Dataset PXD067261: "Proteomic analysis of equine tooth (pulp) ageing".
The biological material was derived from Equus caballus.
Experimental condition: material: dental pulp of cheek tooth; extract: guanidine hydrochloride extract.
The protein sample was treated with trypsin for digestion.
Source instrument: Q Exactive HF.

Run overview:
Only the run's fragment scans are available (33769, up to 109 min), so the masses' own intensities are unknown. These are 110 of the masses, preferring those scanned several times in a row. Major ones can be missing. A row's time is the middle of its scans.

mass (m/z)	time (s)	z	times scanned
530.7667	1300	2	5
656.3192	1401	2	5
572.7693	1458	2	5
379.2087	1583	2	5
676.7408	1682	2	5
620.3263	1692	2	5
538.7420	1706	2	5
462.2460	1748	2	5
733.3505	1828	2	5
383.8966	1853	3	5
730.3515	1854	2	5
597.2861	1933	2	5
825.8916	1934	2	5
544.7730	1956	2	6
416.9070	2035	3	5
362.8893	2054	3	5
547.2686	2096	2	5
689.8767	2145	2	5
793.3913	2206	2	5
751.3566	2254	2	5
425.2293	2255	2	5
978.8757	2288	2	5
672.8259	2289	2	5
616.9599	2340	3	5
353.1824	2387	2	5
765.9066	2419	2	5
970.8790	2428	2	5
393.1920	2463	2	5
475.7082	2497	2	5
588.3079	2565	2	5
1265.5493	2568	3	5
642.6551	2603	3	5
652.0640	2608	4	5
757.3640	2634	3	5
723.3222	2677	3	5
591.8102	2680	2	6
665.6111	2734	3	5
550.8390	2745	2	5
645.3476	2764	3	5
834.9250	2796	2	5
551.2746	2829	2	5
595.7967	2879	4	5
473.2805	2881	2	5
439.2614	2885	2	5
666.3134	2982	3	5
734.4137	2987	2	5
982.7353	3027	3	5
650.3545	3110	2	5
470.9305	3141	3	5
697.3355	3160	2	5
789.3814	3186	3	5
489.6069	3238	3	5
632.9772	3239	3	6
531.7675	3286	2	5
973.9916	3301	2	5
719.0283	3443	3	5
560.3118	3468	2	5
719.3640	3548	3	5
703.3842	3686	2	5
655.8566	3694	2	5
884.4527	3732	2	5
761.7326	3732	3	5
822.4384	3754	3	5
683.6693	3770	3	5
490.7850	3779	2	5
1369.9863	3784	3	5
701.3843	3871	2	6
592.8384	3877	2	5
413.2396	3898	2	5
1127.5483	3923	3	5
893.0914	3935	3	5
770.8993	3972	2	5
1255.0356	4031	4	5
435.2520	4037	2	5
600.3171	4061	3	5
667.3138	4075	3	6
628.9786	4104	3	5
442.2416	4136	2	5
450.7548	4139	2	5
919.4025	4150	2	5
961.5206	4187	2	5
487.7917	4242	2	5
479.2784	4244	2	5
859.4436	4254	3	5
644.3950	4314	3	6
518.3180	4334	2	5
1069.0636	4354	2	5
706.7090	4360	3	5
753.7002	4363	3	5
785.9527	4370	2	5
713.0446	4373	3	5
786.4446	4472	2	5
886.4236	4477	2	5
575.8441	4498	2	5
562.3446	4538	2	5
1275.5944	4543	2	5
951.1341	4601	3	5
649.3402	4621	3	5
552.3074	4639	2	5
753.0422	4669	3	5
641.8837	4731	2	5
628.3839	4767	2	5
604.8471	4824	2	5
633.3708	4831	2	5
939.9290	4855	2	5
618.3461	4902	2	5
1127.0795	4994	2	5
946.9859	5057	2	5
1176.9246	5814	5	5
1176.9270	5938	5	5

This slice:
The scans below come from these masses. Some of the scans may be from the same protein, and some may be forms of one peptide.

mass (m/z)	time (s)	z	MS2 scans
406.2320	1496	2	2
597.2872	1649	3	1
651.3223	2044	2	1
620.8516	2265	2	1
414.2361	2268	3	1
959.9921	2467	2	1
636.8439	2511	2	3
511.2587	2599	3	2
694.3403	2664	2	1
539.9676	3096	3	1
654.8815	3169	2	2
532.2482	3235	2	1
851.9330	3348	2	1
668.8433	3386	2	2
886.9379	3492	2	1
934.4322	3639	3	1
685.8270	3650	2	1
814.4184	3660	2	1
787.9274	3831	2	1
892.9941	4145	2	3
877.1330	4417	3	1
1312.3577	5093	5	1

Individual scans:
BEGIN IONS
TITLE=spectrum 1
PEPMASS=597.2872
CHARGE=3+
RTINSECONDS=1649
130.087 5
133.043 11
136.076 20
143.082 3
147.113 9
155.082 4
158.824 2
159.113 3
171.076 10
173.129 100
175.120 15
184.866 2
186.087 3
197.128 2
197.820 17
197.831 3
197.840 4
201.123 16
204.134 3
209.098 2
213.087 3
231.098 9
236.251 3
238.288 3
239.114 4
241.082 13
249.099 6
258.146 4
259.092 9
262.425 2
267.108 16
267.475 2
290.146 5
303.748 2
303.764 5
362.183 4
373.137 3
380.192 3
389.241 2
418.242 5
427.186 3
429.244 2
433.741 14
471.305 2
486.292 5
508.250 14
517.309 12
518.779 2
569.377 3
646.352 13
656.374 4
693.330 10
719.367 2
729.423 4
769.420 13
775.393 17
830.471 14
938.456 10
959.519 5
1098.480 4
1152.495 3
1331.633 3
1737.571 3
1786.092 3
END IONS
Fragment matches:
147.113  y1
389.241  y3
486.292  y4
729.423  y6
830.471  y7
959.519  y8
1331.633  y11
201.123  b2
130.087  y1-NH3
258.146  y2-H2O
173.129  a2
373.137  int(EDQ)
Candidate: SLEEEDQETSRPLEK
Estimated probability: 99%
Alternatives: none in contention
Probable second peptide in the scan: HELQANC[Carbamidomethyl]YEEVKDR, 3+, precursor 597.61. Ions: y1 175.120, b2 267.108, y2 290.146, b3 380.192, y3 418.242, b4 508.250, y4 517.309, y5 646.352, b6 693.330, y6 775.393, y7 938.456, y8 1098.480

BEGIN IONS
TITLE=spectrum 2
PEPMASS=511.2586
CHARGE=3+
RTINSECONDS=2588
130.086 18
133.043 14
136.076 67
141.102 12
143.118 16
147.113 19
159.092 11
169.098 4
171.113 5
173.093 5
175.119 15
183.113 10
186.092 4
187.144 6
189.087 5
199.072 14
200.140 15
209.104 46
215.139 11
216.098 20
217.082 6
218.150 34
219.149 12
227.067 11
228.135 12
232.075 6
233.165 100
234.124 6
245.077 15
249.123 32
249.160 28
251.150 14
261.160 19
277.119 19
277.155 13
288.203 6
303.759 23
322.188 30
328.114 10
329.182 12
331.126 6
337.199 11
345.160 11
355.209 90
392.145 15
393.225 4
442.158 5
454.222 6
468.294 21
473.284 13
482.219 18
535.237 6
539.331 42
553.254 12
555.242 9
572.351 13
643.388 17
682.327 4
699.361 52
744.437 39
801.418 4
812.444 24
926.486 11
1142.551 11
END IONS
Fragment matches:
147.113  y1
218.150  y2
355.209  y3
468.294  y4
539.331  y5
699.361  y6
812.444  y7
926.486  y8
261.160  b2
130.086  y1-NH3
200.140  y2-H2O
337.199  y3-H2O
233.165  a2
322.188  int(AIH)
329.182  int(TNL)
331.126  int(DTN)
345.160  int(LC[Carbamidomethyl]A)
392.145  int(FED)
393.225  int(AIHA)
482.219  int(C[Carbamidomethyl]AIH)
133.043  Imm-C(cam)
Candidate: LFEDTNLC[Carbamidomethyl]AIHAK
Estimated probability: 99%
Alternatives: none in contention

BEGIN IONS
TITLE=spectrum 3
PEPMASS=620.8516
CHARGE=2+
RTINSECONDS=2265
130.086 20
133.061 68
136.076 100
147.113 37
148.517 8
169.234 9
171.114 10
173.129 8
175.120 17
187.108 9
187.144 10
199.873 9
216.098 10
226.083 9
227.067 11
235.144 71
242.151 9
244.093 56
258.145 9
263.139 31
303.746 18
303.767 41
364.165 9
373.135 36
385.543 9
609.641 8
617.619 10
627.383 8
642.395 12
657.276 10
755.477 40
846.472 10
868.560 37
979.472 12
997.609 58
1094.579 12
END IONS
Fragment matches:
147.113  y1
642.395  y5
755.477  y6
868.560  y7
997.609  y8
244.093  b2
373.135  b3
1094.579  b9
130.086  y1-NH3
258.145  y2-H2O
226.083  b2-H2O
227.067  b2-NH3
216.098  a2
Candidate: DQEILRPLEK
Estimated probability: 99%
Alternatives: none in contention

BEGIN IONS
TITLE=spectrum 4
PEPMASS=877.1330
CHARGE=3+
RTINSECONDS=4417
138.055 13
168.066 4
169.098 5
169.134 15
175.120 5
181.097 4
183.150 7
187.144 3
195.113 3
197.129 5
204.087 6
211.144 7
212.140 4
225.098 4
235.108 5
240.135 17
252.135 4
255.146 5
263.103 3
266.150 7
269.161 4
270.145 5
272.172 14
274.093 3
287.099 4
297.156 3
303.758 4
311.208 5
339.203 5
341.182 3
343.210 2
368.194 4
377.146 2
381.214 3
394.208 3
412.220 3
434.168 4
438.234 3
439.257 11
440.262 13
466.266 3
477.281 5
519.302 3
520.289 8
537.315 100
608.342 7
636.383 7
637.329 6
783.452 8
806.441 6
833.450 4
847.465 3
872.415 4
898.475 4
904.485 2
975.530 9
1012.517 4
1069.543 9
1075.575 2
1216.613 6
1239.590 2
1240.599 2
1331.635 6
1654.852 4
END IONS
Fragment matches:
175.120  y1
272.172  y2
343.210  y3
440.262  y4
537.315  y5
269.161  y5++
636.383  y6
783.452  y7
898.475  y8
1012.517  y9
1069.543  y10
1216.613  y11
1331.635  y12
1654.852  y15
240.135  b3
339.203  b4
608.342  b7
847.465  b10
904.485  b11
975.530  b12
255.146  y2-NH3
520.289  y5-NH3
212.140  a3
311.208  a4
169.098  int(AP)
169.134  int(PV-CO)
183.150  int(PL-CO)
195.113  int(PP)
197.129  int(PV)
211.144  int(PL)
235.108  int(DF-CO)
252.135  int(PTA-H2O)
263.103  int(DF)
266.150  int(PPA)
270.145  int(PTA)
287.099  int(GND)
297.156  int(PAAG)
341.182  int(TAPA)
368.194  int(PAAGA)
377.146  int(NDF)
434.168  int(DFGN)
438.234  int(PTAPA)
439.257  int(PLLD)
466.266  int(PVPTA)
Candidate: AAPVPTAPAAGAPLLDFGNDFVPPAPR
Estimated probability: 99%
Alternatives: none in contention

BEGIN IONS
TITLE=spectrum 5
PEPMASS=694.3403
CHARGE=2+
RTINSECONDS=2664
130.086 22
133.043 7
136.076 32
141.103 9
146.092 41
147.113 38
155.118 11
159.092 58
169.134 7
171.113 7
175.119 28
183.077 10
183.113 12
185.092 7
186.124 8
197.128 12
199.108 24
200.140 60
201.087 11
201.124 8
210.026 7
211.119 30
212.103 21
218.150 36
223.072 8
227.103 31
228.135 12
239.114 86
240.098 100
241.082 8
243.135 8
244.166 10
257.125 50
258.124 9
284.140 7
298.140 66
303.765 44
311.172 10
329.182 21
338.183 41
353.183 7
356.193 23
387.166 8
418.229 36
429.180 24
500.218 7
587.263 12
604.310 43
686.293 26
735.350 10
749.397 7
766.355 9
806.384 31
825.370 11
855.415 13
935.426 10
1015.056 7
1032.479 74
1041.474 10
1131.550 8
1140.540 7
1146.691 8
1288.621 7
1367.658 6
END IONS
Fragment matches:
147.113  y1
218.150  y2
418.229  y4
604.310  y5
735.350  y6
806.384  y7
935.426  y8
1032.479  y9
1131.550  y10
257.125  b2
356.193  b3
1041.474  b9
130.086  y1-NH3
200.140  y2-H2O
201.124  y2-NH3
329.182  y3-H2O
239.114  b2-H2O
240.098  b2-NH3
338.183  b3-H2O
766.355  b7-H2O
169.134  int(VP-CO)
183.077  int(EA-H2O)
197.128  int(VP)
199.108  int(PE-CO)
201.087  int(EA)
227.103  int(PE)
228.135  int(QV)
258.124  int(WA)
298.140  int(PEA)
387.166  int(WAE)
429.180  int(PEAM)
686.293  int(PEAMWA)
159.092  Imm-W
Candidate: QQVPEAMWAEAK
Estimated probability: 99%
Alternatives: none in contention

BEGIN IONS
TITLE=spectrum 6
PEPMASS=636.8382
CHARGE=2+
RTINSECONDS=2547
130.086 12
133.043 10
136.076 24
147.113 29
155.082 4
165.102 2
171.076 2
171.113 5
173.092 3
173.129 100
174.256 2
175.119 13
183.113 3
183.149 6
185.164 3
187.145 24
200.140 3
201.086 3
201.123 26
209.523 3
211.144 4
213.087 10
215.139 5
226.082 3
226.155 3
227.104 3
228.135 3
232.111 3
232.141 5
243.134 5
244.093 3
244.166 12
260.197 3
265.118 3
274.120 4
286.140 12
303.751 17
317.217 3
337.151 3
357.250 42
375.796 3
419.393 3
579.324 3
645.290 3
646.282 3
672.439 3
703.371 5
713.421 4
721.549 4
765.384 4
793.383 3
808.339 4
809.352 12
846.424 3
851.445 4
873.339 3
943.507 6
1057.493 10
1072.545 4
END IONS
Fragment matches:
147.113  y1
260.197  y2
357.250  y3
713.421  y6
943.507  y8
1072.545  y9
201.123  b2
130.086  y1-NH3
183.113  b2-H2O
173.129  a2
183.149  int(PL-CO)
200.140  int(NL-CO)
211.144  int(PL)
215.139  int(LE-CO)
226.082  int(EN-H2O)
227.104  int(EP)
228.135  int(NL)
243.134  int(LE)
244.093  int(EN)
Candidate: SLETENLEPLK
Estimated probability: 99%
Alternatives: none in contention

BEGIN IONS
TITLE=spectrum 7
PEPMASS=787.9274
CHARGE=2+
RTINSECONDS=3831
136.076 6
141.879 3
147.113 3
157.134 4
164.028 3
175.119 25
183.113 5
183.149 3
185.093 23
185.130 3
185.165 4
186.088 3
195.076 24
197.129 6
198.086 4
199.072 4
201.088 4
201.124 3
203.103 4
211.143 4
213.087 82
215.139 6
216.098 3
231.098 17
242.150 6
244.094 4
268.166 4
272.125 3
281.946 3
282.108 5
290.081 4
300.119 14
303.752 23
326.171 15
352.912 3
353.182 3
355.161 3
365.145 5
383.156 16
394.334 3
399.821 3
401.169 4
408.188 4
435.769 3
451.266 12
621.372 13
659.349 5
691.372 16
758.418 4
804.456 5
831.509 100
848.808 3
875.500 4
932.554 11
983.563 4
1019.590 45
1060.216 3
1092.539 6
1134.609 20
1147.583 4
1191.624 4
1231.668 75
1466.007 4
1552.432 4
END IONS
Fragment matches:
175.119  y1
451.266  y3
621.372  y5
831.509  y7
932.554  y8
1019.590  y9
1134.609  y10
1231.668  y11
231.098  b2
213.087  b2-H2O
326.171  b3-H2O
203.103  a2
183.149  int(LP-CO)
197.129  int(TL-H2O)
211.143  int(LP)
215.139  int(TL)
268.166  int(PLG)
282.108  int(PDS-H2O)
300.119  int(PDS)
401.169  int(PDST)
136.076  Imm-Y
Candidate: ETLPDSTPLGLYLR
Estimated probability: 99%
Alternatives: none in contention

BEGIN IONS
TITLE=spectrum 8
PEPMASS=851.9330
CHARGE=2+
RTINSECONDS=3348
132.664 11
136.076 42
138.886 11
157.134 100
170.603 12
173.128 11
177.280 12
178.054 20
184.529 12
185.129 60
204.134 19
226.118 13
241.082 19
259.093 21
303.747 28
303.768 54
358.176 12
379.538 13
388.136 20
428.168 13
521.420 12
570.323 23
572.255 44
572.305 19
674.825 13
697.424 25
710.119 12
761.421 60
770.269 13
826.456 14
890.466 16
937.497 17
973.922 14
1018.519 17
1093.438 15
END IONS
Fragment matches:
204.134  y2
761.421  y7
890.466  y8
1018.519  y9
185.129  b2
572.255  b5
697.424  y7-CH4SO
157.134  a2
358.176  int(PLM[Oxidation])
388.136  int(EEE)
Candidate: ALEEEIQEPLM[Oxidation]SLGK
Estimated probability: 90%
Alternatives: none in contention

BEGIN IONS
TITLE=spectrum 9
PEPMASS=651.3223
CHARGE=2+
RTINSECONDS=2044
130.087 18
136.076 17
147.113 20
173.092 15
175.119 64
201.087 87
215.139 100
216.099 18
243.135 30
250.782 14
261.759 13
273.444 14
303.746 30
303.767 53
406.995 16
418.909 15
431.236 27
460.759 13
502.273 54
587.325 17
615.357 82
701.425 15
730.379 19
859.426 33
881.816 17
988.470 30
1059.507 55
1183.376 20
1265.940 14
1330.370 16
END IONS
Fragment matches:
175.119  y1
431.236  y3
502.273  y4
615.357  y5
730.379  y6
859.426  y7
988.470  y8
1059.507  y9
243.135  b2
215.139  a2
173.092  int(AE-CO)
201.087  int(AE)
Candidate: ELAEEDLAQQR
Estimated probability: 99%
Alternatives: none in contention

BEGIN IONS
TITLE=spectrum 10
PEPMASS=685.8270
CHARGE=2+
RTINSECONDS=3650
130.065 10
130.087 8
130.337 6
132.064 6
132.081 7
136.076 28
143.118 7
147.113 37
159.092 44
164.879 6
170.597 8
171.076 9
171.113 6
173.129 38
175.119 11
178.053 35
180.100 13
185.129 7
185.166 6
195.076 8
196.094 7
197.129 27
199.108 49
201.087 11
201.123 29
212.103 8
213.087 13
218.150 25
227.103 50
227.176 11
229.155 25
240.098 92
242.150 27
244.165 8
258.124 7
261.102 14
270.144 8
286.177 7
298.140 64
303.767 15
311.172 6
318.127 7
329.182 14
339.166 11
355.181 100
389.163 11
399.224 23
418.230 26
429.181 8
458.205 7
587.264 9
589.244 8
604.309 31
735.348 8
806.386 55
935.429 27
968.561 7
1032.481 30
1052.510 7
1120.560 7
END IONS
Relative to scan 5, the neutral mass is about 17.03 Da lighter. The peaks in common include that scan's y1, y2, y4, y5, y6, y7, y8 and y9. Shifted by that mass: that scan's b2 to 240.098, b3 to 339.166.
Fragment matches:
147.113  y1
218.150  y2
418.230  y4
604.309  y5
735.348  y6
806.386  y7
935.429  y8
1032.481  y9
240.098  b2
339.166  b3
130.087  y1-NH3
201.123  y2-NH3
329.182  y3-H2O
212.103  a2
311.172  a3
298.140  int(PEA)
389.163  int(AMW)
429.181  int(PEAM)
458.205  int(WAEA)
159.092  Imm-W
Candidate: [Gln->pyro-Glu]-QQVPEAMWAEAK
Estimated probability: 99%
Alternatives: none in contention

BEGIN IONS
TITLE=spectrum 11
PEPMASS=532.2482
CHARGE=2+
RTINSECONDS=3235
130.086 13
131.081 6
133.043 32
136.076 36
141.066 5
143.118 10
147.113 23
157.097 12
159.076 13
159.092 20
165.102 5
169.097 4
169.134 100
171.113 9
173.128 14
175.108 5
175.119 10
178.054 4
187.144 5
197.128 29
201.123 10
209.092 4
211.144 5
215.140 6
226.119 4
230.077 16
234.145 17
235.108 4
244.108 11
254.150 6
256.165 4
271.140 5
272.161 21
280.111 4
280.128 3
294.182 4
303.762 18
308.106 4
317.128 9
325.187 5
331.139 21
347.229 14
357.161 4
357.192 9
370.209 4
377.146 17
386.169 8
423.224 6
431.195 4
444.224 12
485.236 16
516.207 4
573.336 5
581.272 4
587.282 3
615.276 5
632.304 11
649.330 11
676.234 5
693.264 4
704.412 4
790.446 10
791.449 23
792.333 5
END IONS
Fragment matches:
175.108  y2
272.161  y3
157.097  b2
256.165  b3
370.209  b4
485.236  b5
632.304  b6
792.333  b7
254.150  y3-H2O
615.276  b6-NH3
133.043  Imm-C(cam)
Candidate: VGVNDFC[Carbamidomethyl]PVG
Estimated probability: 90%
Alternatives: none in contention

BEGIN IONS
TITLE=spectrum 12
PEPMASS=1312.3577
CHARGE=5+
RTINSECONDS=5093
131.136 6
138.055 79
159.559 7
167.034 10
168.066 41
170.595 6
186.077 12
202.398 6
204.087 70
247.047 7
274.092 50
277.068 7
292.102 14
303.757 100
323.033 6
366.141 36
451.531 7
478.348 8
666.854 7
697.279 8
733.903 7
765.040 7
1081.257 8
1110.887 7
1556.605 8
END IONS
Fragment matches: nothing assigned
Candidate: not identified

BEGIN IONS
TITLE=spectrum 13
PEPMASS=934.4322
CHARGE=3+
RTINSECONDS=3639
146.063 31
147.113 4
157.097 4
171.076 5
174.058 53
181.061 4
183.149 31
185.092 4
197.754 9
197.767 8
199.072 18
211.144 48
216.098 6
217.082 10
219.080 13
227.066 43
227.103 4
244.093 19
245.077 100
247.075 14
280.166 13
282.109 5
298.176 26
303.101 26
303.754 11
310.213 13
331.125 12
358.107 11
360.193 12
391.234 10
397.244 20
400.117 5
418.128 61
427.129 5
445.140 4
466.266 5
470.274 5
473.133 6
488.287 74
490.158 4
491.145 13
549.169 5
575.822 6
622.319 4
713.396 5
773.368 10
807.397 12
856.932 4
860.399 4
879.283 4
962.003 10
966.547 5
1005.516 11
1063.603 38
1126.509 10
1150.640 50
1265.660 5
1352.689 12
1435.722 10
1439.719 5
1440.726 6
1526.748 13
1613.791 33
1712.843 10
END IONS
Fragment matches:
147.113  y1
391.234  y3
488.287  y4
713.396  y6
966.547  y8
1063.603  y9
1150.640  y10
575.822  y10++
1265.660  y11
1352.689  y12
1439.719  y13
1526.748  y14
1613.791  y15
807.397  y15++
1712.843  y16
856.932  y16++
962.003  y18++
1005.516  y19++
174.058  b1
303.101  b2
418.128  b3
549.169  b4
879.283  b7
470.274  y4-H2O
400.117  b3-H2O
146.063  a1
157.097  int(SP-CO)
183.149  int(PL-CO)
185.092  int(SP)
211.144  int(PL)
216.098  int(QS)
217.082  int(ED-CO)
219.080  int(DM-CO)
227.066  int(ED-H2O)
244.093  int(DQ)
245.077  int(ED)
247.075  int(DM)
280.166  int(SPL-H2O)
298.176  int(SPL)
310.213  int(PLV)
331.125  int(DQS)
397.244  int(SPLV)
490.158  int(DMDQ)
491.145  int(EDMD)
1440.726  y13 iso1
Candidate: [Acetyl]-MEDMDQSPLVSSSSDSPPRPQPPFK
Estimated probability: 99%
Alternatives: none in contention

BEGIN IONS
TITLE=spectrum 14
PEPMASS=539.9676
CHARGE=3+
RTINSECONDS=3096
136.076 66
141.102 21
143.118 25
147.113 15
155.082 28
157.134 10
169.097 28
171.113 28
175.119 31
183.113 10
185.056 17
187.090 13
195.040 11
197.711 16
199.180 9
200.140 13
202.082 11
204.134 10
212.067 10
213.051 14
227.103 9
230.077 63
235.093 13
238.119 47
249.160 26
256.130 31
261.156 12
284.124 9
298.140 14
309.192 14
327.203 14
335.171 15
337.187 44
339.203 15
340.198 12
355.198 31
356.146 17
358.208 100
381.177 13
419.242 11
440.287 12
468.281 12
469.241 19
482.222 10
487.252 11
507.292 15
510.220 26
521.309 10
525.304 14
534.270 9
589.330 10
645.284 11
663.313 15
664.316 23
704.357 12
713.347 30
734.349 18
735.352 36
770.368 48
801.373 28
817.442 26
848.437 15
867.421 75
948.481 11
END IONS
Fragment matches:
147.113  y1
204.134  y2
261.156  y3
358.208  y4
487.252  y5
713.347  y7
770.368  y8
867.421  y9
171.113  b2
340.198  y4-H2O
469.241  y5-H2O
521.309  b6-H2O
143.118  a2
238.119  int(PAS-H2O)
256.130  int(PAS)
284.124  int(GPE)
355.198  int(PASV)
356.146  int(PEE)
381.177  int(PGPE)
468.281  int(PASVL)
510.220  int(PGPEE)
Candidate: VAIPASVLPGPEEPGGK
Estimated probability: 99%
Alternatives: none in contention
Probable second peptide in the scan: DNLAEDIMR, 2+, precursor 538.76. Ions: y1 175.119, b2 230.077, y3 419.242, y4 534.270, y5 663.313, y6 734.349

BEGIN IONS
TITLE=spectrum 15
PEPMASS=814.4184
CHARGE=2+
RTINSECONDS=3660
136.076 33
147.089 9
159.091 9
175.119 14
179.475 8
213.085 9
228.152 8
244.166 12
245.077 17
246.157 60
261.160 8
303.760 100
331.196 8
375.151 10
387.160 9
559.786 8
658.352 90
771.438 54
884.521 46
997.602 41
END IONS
Fragment matches:
175.119  y1
246.157  y2
658.352  y6
771.438  y7
884.521  y8
997.602  y9
245.077  b2
387.160  int(NSGQ)
Candidate: DENSGQLLLPLSDAR
Estimated probability: 99%
Alternatives: none in contention

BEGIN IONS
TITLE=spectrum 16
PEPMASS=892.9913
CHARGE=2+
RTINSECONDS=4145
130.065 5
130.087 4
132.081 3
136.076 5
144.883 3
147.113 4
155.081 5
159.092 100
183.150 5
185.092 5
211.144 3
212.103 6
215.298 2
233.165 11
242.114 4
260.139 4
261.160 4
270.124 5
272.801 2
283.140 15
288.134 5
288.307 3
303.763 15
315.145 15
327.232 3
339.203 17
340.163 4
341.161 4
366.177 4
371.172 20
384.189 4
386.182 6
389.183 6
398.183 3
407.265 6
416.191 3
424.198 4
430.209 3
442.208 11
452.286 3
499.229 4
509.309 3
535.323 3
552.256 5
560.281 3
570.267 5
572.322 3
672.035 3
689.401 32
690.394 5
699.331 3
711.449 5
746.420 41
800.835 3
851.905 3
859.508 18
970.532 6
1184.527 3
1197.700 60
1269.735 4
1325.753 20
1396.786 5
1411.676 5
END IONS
Fragment matches:
147.113  y1
407.265  y3
535.323  y4
689.401  y6
746.420  y7
859.508  y8
1197.700  y11
1325.753  y13
1396.786  y14
389.183  b3
130.087  y1-NH3
970.532  y9-NH3
690.394  y14-NH3++
185.092  b2-H2O
371.172  b3-H2O
442.208  b4-H2O
499.229  b5-H2O
570.267  b6-H2O
155.081  int(GP)
183.150  int(PL-CO)
211.144  int(PL)
212.103  int(GPG)
233.165  int(FL-CO)
260.139  int(TW-CO)
261.160  int(FL)
270.124  int(TW-H2O)
283.140  int(PGQ)
288.134  int(TW)
315.145  int(WAG)
339.203  int(PLQ)
340.163  int(GPGQ)
386.182  int(WAGA)
416.191  int(TWAG)
430.209  int(PGQF)
452.286  int(PLQL)
509.309  int(PLQLG)
159.092  Imm-W
Candidate: TTWAGAPLQLGPGQFLK
Estimated probability: 99%
Alternatives: none in contention

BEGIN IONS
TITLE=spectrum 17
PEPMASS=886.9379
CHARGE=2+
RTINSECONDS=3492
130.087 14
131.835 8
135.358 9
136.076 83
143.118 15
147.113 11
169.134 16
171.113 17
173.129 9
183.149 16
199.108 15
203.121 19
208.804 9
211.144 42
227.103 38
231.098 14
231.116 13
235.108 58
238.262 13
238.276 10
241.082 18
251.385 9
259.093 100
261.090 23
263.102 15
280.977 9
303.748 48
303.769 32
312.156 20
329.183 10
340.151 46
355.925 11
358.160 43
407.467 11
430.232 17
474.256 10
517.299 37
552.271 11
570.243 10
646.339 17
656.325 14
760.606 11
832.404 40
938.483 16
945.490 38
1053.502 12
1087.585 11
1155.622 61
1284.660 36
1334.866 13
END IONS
Fragment matches:
147.113  y1
517.299  y5
646.339  y6
832.404  y8
945.490  y9
1155.622  y11
1284.660  y12
259.093  b2
358.160  b3
130.087  y1-NH3
329.183  y3-H2O
241.082  b2-H2O
340.151  b3-H2O
231.098  a2
143.118  int(LG-CO)
171.113  int(LG)
183.149  int(PL-CO)
199.108  int(EP-CO)
203.121  int(VM-CO)
211.144  int(PL)
227.103  int(EP)
231.116  int(VM)
261.090  int(ME)
Candidate: EEVMEPLLGEEGLEAK
Estimated probability: 99%
Alternatives: none in contention

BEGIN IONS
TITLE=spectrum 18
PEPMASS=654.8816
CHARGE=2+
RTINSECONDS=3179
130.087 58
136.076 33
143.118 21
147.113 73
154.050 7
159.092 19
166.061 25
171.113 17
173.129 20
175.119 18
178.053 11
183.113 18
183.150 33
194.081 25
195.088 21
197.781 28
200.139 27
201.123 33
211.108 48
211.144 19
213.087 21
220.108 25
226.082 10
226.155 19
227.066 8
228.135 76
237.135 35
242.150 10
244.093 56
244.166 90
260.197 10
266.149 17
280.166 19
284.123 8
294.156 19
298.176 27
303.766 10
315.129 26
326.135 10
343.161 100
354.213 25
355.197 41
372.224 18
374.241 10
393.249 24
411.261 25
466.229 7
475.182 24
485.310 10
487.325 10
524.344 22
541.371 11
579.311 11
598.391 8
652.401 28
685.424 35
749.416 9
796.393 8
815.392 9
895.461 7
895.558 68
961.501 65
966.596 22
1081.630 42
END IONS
Fragment matches:
147.113  y1
244.166  y2
372.224  y3
485.310  y4
598.391  y5
685.424  y6
895.558  y8
966.596  y9
1081.630  y10
228.135  b2
343.161  b3
130.087  y1-NH3
226.155  y2-H2O
354.213  y3-H2O
355.197  y3-NH3
211.108  b2-NH3
326.135  b3-NH3
200.139  a2
183.150  int(PL-CO)
211.144  int(PL)
242.150  int(LQ)
244.093  int(QD)
280.166  int(PLS-H2O)
284.123  int(DAP)
298.176  int(PLS)
315.129  int(QDA)
411.261  int(PLSL)
524.344  int(PLSLL)
652.401  int(PLSLLQ)
Candidate: VQDAPLSLLQPK
Estimated probability: 99%
Alternatives: none in contention
Probable second peptide in the scan: ISM[Oxidation]PDFDLNLK, 2+, precursor 654.83. Ions: b2 201.123, y2 260.197, y3 374.241, y4 487.325, y6 749.416, y8 961.501

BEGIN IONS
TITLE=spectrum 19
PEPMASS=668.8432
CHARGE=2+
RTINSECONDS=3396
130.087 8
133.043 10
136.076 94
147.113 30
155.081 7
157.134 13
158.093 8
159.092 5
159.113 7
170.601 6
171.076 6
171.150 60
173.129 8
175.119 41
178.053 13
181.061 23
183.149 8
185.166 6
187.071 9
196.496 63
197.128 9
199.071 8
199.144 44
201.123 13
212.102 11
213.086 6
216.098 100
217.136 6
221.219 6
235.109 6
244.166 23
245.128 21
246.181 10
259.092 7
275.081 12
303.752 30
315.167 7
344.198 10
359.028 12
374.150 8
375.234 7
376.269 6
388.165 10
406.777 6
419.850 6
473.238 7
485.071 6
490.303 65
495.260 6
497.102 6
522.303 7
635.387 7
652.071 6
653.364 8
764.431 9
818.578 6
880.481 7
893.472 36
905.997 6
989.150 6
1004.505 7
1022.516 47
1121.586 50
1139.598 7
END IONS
Fragment matches:
175.119  y1
375.234  y3
522.303  y4
635.387  y5
764.431  y6
893.472  y7
1022.516  y8
1121.586  y9
216.098  b2
315.167  b3
158.093  y1-NH3
1004.505  y8-H2O
199.071  b2-NH3
Candidate: SQVEEELFSLR
Estimated probability: 99%
Alternatives: none in contention

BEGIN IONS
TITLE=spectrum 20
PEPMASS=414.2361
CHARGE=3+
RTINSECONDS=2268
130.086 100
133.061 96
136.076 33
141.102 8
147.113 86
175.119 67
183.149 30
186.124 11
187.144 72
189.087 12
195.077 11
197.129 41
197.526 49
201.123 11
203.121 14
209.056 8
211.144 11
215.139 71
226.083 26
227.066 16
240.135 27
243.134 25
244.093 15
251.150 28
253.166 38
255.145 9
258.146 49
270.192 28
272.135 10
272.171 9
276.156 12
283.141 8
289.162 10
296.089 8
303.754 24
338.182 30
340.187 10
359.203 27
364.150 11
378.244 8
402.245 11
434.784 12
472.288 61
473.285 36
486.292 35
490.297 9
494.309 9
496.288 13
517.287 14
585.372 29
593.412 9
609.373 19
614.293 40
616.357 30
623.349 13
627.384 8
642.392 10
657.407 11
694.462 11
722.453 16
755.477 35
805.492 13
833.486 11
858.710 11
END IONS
Same neutral mass as scan 3, at another charge and at about the same time. Recurring here: that scan's b2, y1, y5 and y6.
Fragment matches:
147.113  y1
276.156  y2
486.292  y4
642.392  y5
755.477  y6
378.244  y6++
434.784  y7++
244.093  b2
130.086  y1-NH3
258.146  y2-H2O
490.297  y8-H2O++
226.083  b2-H2O
227.066  b2-NH3
340.187  int(PLE)
496.288  int(RPLE)
Candidate: DQEILRPLEK
Estimated probability: 99%
Alternatives: none in contention

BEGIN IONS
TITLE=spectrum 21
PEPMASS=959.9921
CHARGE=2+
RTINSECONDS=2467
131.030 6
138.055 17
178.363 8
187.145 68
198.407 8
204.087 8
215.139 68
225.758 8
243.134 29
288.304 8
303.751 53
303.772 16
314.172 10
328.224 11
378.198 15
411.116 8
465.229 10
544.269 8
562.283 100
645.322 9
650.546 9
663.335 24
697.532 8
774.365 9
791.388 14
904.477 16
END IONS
Fragment matches:
378.198  y4
465.229  y5
562.283  y6
663.335  y7
791.388  y8
904.477  y9
215.139  b2
328.224  b3
544.269  y6-H2O
645.322  y7-H2O
774.365  y8-NH3
187.145  a2
243.134  int(LE)
314.172  int(LEA)
Candidate: TLLEAEN[Deamidated]SRLQTPSSGSK
Estimated probability: 50%
Alternatives: TLLEAENSRLQ[Deamidated]TPSSGSK, 25%; TLLEAENSRLQTPSSGSK picked at isotope +1, 10%

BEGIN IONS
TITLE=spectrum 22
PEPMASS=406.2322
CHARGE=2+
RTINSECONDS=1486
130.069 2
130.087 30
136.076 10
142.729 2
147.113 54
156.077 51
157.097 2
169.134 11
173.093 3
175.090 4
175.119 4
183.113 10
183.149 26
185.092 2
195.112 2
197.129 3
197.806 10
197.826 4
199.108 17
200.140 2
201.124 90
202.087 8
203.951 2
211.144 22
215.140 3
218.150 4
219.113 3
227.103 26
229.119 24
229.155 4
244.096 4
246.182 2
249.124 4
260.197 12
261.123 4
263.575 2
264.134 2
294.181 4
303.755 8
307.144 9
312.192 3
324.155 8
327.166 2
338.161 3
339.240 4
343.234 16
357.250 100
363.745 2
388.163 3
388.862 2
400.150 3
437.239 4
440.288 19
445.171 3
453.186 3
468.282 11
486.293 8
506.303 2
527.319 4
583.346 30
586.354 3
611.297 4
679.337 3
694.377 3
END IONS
Fragment matches:
147.113  y1
260.197  y2
357.250  y3
486.293  y4
583.346  y5
229.119  b2
130.087  y1-NH3
339.240  y3-H2O
468.282  y4-H2O
694.377  y6-H2O
201.124  a2
183.149  int(PL-CO)
199.108  int(EP-CO)
211.144  int(PL)
227.103  int(EP)
324.155  int(PEP)
437.239  int(PEPL)
Candidate: VEPEPLK
Estimated probability: 98%
Alternatives: none in contention

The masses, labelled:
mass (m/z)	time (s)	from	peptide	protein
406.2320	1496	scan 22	VEPEPLK	NES
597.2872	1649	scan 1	SLEEEDQETSRPLEK	NES
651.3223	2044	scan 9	ELAEEDLAQQR	PLEC
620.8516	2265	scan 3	DQEILRPLEK	NES
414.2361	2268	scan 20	DQEILRPLEK	NES
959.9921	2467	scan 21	TLLEAEN[Deamidated]SRLQTPSSGSK (uncertain)	NES
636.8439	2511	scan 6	SLETENLEPLK	NES
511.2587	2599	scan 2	LFEDTNLC[Carbamidomethyl]AIHAK	Core Histone H2A/H2B/H3 domain-containing protein (F6UU57)
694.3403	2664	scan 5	QQVPEAMWAEAK	NES
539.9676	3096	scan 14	VAIPASVLPGPEEPGGK	NES
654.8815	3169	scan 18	VQDAPLSLLQPK	NES
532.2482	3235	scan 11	VGVNDFC[Carbamidomethyl]PVG	BGN
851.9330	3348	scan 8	ALEEEIQEPLM[Oxidation]SLGK	NES
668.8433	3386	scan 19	SQVEEELFSLR	PLEC
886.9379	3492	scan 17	EEVMEPLLGEEGLEAK	NES
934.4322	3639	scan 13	[Acetyl]-MEDMDQSPLVSSSSDSPPRPQPPFK	RTN4
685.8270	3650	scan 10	[Gln->pyro-Glu]-QQVPEAMWAEAK	NES
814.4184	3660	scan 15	DENSGQLLLPLSDAR	PLEC
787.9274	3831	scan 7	ETLPDSTPLGLYLR	NES
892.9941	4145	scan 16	TTWAGAPLQLGPGQFLK	NES
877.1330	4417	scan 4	AAPVPTAPAAGAPLLDFGNDFVPPAPR	RTN4
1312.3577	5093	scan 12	no label	-

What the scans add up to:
- Scans 1, 3, 5, 6, 7, 8, 10, 14, 16, 17, 18, 20, 21 and 22: 12 peptides of Nestin (NES, F6YXF3). These scans cover residues 361-378, 464-475, 479-507, 606-620, 769-783, 947-953, 958-967, 986-996, 1281-1296, 1462-1475 and 1763-1779 of its 1795 residues.
- Scans 4 and 13: 2 peptides of Reticulon (RTN4, F6VFB4). These scans cover residues 1-25 and 66-92 of its 1196 residues.
- Scans 9, 15 and 19: 3 peptides of Plectin (PLEC, A0A5F5PQE5). These scans cover residues 2371-2381, 2442-2452 and 4014-4028 of its 4694 residues.